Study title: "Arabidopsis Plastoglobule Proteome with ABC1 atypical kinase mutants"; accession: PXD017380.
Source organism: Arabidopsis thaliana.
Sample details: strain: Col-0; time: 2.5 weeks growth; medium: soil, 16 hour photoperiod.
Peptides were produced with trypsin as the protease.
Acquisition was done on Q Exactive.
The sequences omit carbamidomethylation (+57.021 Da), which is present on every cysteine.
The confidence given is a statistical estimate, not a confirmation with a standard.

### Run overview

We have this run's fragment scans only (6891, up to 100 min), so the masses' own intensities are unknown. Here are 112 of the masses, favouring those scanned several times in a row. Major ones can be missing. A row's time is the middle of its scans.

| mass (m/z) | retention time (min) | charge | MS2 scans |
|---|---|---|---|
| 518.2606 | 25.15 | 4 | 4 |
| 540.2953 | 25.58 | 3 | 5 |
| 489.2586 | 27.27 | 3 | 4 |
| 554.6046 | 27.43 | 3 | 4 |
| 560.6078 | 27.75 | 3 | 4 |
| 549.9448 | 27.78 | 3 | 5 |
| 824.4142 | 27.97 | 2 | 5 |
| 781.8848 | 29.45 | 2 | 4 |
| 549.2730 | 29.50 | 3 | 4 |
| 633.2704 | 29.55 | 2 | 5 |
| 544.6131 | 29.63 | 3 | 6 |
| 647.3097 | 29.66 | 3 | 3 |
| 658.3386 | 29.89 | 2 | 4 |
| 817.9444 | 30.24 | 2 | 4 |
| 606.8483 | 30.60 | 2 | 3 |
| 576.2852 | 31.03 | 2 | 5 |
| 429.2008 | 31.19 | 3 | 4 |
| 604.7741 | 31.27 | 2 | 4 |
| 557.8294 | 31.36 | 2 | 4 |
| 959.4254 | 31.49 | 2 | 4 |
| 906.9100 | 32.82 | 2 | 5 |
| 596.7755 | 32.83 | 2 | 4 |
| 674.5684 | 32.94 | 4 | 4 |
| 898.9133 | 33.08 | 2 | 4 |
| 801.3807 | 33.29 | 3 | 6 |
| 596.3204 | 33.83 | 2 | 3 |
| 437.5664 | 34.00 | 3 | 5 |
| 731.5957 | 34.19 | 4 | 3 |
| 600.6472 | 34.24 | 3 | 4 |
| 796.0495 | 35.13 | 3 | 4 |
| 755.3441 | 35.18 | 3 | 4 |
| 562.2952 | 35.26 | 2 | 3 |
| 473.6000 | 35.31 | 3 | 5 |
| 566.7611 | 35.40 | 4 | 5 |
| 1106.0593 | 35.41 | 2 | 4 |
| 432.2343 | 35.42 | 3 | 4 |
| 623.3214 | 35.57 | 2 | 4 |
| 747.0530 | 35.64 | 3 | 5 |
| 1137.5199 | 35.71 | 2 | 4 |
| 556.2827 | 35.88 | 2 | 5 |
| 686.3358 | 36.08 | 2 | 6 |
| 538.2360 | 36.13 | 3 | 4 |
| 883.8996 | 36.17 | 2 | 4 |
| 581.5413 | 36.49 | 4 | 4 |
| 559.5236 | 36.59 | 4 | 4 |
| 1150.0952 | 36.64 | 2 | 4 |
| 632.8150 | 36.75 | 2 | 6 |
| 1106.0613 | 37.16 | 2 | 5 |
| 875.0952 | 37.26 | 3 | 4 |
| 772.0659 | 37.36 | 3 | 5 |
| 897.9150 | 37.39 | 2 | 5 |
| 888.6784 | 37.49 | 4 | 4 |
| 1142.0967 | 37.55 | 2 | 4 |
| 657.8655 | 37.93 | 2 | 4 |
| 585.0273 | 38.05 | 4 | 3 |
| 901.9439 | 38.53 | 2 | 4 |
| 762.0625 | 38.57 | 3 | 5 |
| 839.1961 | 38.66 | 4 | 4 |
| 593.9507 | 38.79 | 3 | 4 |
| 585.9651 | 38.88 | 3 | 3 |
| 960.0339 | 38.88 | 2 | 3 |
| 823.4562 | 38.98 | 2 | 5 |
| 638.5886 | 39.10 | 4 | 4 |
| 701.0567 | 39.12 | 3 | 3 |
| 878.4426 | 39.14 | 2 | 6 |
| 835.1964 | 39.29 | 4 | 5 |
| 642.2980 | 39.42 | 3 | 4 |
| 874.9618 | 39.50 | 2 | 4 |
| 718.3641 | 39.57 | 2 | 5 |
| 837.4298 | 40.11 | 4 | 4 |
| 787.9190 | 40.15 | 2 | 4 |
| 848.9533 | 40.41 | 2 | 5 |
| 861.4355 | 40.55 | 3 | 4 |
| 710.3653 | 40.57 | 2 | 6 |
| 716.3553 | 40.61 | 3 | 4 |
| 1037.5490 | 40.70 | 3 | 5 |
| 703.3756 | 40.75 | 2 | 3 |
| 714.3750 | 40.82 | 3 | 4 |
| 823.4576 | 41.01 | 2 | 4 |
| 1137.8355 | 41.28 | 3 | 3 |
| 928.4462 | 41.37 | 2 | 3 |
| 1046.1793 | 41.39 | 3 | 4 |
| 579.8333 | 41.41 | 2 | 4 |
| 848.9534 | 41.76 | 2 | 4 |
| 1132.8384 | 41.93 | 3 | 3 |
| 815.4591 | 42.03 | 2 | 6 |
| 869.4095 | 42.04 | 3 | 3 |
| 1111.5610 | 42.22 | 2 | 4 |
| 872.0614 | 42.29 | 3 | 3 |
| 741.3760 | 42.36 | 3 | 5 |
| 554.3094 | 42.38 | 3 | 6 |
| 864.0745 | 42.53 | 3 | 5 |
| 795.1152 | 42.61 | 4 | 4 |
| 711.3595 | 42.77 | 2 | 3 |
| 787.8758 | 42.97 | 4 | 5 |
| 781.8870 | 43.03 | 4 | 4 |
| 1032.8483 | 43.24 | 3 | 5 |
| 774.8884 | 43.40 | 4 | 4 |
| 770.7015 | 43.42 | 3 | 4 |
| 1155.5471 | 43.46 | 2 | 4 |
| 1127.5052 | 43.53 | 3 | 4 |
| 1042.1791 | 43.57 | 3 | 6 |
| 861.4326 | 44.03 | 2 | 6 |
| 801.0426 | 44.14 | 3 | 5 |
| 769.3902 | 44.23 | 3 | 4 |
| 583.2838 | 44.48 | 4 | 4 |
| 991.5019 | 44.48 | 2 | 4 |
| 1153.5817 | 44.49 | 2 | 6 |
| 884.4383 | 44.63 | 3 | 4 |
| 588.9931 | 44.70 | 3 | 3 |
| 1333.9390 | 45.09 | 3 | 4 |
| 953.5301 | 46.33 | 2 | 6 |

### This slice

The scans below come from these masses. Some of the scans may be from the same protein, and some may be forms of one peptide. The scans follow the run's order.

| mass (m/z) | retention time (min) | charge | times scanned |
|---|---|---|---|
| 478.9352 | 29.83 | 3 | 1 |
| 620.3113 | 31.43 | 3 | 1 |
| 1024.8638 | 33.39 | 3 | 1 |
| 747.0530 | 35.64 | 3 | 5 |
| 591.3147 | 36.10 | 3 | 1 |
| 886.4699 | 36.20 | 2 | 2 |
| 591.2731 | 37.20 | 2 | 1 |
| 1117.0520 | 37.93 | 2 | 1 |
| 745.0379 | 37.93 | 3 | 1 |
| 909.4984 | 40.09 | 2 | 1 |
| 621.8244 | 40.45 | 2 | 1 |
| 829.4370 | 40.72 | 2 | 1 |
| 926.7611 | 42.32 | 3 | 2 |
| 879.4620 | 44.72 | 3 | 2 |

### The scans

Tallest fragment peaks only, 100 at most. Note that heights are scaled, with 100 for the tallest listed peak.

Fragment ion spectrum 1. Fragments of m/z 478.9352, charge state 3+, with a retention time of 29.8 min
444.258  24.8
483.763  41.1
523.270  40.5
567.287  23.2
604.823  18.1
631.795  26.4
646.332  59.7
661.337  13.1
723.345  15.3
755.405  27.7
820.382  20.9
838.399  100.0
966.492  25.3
Peptide: ILLEKPW[Dioxidation]TSTSK 0.40
Peak labels:
838.399  y7
523.270  y5
966.492  y8
820.382  y7-H2O
604.823  y10 2+
723.345  y6-H2O

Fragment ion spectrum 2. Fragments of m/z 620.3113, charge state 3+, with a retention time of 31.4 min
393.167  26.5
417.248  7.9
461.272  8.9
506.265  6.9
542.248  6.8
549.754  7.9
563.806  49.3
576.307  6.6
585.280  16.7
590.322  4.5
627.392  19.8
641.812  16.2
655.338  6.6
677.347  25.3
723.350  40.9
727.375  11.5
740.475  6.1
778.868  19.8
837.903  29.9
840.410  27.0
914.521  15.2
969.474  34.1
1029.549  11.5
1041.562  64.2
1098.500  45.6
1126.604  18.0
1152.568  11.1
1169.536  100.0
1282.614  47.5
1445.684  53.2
Peptide: AITQYLAEEYSEKGEK 0.99
Peak labels:
1169.536  y10
1445.684  y12
1282.614  y11
1098.500  y9
723.350  y12 2+
837.903  y14 2+
840.410  y7
677.347  y6
778.868  y13-NH3 2+
585.280  y10 2+
641.812  y11 2+
461.272  y4
549.754  y9 2+
506.265  int ITQY
590.322  y5
Further peaks fit a co-eluting peptide: IPDSEIIVEPK, 2+, precursor 620.35. Ions: b5 542.248, y8 914.521, y9 1029.549, y10 1126.604

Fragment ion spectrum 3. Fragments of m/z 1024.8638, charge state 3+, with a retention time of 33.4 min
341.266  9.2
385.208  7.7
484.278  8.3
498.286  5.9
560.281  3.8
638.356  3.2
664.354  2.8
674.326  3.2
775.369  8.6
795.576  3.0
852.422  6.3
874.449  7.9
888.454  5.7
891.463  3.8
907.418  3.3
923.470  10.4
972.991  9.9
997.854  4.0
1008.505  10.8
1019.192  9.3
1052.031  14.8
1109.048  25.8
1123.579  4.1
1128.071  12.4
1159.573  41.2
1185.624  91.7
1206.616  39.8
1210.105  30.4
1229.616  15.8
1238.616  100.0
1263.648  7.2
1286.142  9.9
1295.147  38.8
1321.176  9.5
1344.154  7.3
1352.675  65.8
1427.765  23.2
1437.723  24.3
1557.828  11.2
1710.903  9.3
Peptide: VVGIDLGTTNSAVAAM[Oxidation]EGGKPTIVTNAEGQR 0.99
Peak labels:
1238.616  y25 2+
1185.624  y11
1352.675  y27 2+
1159.573  y23 2+
1206.616  y25-CH4SO 2+
1295.147  y26 2+
1210.105  y24 2+
1109.048  y22 2+
1437.723  y29 2+
1427.765  y14
1229.616  y25-H2O 2+
1052.031  y21 2+
1008.505  y20 2+
923.470  y18 2+
972.991  y19 2+
1286.142  y26-H2O 2+
1019.192  precursor-NH3 3+
775.369  y7
484.278  b5
874.449  y8
385.208  int VGID
1344.154  y27-NH3 2+
852.422  y16 2+
560.281  y5
891.463  y18-CH4SO 2+
674.326  y6

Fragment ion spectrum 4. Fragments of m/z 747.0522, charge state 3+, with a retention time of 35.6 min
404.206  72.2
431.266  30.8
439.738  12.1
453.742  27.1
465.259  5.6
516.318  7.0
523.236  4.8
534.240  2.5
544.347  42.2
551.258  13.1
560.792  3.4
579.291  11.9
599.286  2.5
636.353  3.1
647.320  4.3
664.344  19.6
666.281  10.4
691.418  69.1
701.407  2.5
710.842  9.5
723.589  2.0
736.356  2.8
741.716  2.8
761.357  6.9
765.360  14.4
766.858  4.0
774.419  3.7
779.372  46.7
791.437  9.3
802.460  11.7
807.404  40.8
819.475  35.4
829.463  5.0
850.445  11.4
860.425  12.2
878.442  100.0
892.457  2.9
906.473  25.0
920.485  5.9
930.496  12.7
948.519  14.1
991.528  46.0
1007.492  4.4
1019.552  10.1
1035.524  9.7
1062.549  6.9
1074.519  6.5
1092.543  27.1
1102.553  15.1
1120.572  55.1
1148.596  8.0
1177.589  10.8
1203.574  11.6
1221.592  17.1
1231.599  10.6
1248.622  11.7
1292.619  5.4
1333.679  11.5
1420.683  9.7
Peptide: none found

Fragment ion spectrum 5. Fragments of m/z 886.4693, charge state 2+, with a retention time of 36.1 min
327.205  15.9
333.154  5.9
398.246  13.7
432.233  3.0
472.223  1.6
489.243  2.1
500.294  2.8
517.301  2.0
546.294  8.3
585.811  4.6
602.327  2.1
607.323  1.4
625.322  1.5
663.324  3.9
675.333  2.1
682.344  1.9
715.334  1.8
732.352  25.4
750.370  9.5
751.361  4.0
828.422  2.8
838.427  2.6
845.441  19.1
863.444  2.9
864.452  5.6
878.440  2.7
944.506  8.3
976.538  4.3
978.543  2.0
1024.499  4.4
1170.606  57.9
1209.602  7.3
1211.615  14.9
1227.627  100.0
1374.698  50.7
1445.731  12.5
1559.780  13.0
Peptide: VINAFGPEVIGENVEGK 0.99
Peak labels:
1227.627  y12
1170.606  y11
1374.698  y13
732.352  y7
845.441  y8
327.205  b3
398.246  b4
1559.780  y15
1445.731  y14
944.506  y9
546.294  y5
1209.602  b12-NH3
585.811  y11 2+
828.422  b8
675.333  y6
602.327  b6
715.334  y7-NH3
625.322  int PEVIGE

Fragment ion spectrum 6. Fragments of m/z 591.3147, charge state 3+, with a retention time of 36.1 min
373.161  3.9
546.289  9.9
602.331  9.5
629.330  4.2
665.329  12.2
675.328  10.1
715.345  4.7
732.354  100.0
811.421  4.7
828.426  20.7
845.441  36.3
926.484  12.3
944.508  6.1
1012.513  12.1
Same neutral mass as scan 5, in a different charge state and at about the same time. Shared peaks include that scan's b6, b8, y5, y6, y7, y8 and y9.
Peptide: VINAFGPEVIGENVEGK 0.90
Peak labels:
732.354  y7
845.441  y8
828.426  b8
675.328  y6
546.289  y5
602.331  b6
944.508  y9

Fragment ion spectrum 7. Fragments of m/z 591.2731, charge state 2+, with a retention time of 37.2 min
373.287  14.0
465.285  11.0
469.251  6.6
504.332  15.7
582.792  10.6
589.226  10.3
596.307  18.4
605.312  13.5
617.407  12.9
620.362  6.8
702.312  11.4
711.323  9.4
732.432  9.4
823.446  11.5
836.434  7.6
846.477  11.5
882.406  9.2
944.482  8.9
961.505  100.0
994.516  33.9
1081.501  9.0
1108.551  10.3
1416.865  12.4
Peptide: no confident match

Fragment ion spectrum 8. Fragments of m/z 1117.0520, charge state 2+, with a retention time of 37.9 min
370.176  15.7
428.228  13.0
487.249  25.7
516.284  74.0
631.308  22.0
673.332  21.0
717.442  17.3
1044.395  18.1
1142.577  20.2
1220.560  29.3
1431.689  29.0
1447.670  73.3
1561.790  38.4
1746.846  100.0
Peptide: ATTNVWLQVEGQQFDPNASK 0.90
Peak labels:
1746.846  y15
516.284  y5
1447.670  y13
1220.560  y11
487.249  b5
631.308  y6
673.332  b6
1142.577  b10
370.176  b4-H2O
428.228  int WLQ

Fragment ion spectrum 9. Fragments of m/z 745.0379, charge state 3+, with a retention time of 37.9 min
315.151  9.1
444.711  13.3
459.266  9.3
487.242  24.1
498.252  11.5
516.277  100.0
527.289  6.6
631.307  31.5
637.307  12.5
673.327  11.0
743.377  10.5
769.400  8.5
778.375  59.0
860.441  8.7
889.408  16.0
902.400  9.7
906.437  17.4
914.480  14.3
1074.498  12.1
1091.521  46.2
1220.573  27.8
The same neutral mass as scan 8, in a different charge state and at about the same time. The peaks in common include scan 8's b5, b6, y5, y6 and y11.
Peptide: ATTNVWLQVEGQQFDPNASK 0.90
Peak labels:
516.277  y5
778.375  y7
1091.521  y10
631.307  y6
1220.573  y11
487.242  b5
906.437  y8
889.408  y8-NH3
914.480  b8
444.711  y8-H2O 2+
1074.498  y10-NH3
673.327  b6
769.400  b7-NH3

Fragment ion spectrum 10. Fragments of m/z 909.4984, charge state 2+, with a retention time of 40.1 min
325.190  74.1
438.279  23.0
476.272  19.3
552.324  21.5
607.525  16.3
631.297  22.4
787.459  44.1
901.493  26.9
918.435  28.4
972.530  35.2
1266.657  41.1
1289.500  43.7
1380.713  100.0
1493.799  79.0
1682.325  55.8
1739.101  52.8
Peptide: PQVLNFFANPTITVEK 0.90
Peak labels:
1380.713  y12
1493.799  y13
325.190  b3
787.459  y7
1266.657  y11
972.530  y9
901.493  y8
438.279  b4
552.324  b5
476.272  y4

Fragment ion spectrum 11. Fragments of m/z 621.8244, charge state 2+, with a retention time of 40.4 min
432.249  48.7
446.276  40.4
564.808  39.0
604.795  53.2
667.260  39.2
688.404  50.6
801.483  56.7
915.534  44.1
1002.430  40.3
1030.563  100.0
Peptide: DPDNLELWLK 0.99
Peak labels:
1030.563  y8
801.483  y6
688.404  y5
915.534  y7
446.276  y3
667.260  b6-NH3

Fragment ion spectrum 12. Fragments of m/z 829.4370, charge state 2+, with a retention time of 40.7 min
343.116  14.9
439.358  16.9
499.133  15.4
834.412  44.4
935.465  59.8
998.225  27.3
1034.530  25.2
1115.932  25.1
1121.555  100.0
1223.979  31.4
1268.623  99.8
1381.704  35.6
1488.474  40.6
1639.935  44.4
Peptide: LYLFSVTGNGLQW[Dioxidation]K 0.35
Peak labels:
1121.555  y10
1268.623  y11
935.465  y8
834.412  y7
1381.704  y12
1034.530  y9

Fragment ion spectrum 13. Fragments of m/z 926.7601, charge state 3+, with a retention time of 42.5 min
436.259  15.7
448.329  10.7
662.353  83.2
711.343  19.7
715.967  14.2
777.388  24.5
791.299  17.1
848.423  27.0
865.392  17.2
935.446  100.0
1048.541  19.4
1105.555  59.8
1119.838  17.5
Peptide: YLTGEFPGDYGWDTAGLSADPEAFAK 0.90
Peak labels:
935.446  y9
662.353  y6
1105.555  y11
848.423  y8
777.388  y7
711.343  b6
1048.541  y10
865.392  b8
436.259  y4

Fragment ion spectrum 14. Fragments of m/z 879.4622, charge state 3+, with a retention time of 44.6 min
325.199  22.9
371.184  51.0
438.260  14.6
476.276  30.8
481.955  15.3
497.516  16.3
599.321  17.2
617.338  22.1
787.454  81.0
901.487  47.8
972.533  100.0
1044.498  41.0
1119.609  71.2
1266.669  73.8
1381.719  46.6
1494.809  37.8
Against scan 10, the neutral mass is about 818.38 Da heavier. The peaks in common include that scan's y4, y7, y8, y9 and y11.
Peptide: LEQVFSDPQVLNFFANPTITVEK 0.90
Peak labels:
972.533  y9
787.454  y7
1266.669  y11
1119.609  y10
901.487  y8
1044.498  b9
476.276  y4
617.338  b5
599.321  b5-H2O

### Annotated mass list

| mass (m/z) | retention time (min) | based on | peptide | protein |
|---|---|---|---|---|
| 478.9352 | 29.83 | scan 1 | ILLEKPW[Dioxidation]TSTSK (only a guess) | APX6, if the peptide is right |
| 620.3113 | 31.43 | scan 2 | AITQYLAEEYSEKGEK | GSTF8 |
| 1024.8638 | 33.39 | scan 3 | VVGIDLGTTNSAVAAM[Oxidation]EGGKPTIVTNAEGQR | HSP70-6 (or a close relative) |
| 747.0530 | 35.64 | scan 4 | unlabelled | - |
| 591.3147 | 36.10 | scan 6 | VINAFGPEVIGENVEGK | PPD4 |
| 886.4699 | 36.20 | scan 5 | VINAFGPEVIGENVEGK | PPD4 |
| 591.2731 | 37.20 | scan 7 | unlabelled | - |
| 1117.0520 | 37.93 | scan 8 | ATTNVWLQVEGQQFDPNASK | GSTF8 |
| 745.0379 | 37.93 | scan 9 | ATTNVWLQVEGQQFDPNASK | GSTF8 |
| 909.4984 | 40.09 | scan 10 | PQVLNFFANPTITVEK | ATPD |
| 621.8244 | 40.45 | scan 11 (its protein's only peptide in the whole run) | DPDNLELWLK | FAHD1 (rests on one peptide) |
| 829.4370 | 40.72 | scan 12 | LYLFSVTGNGLQW[Dioxidation]K (only a guess) | PPD4, if the peptide is right |
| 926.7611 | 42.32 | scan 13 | YLTGEFPGDYGWDTAGLSADPEAFAK | LHCB3 |
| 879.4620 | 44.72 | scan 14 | LEQVFSDPQVLNFFANPTITVEK | ATPD |

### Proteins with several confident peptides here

- Scans 2, 8 and 9: 2 peptides of Glutathione S-transferase F8, chloroplastic (GSTF8, Q96266). These scans cover residues 118-133 and 144-163 of its 263 residues.
- Scans 10 and 14: 2 peptides of ATP synthase subunit delta, chloroplastic (ATPD, Q9SSS9). These scans cover residues 79-101 of its 234 residues.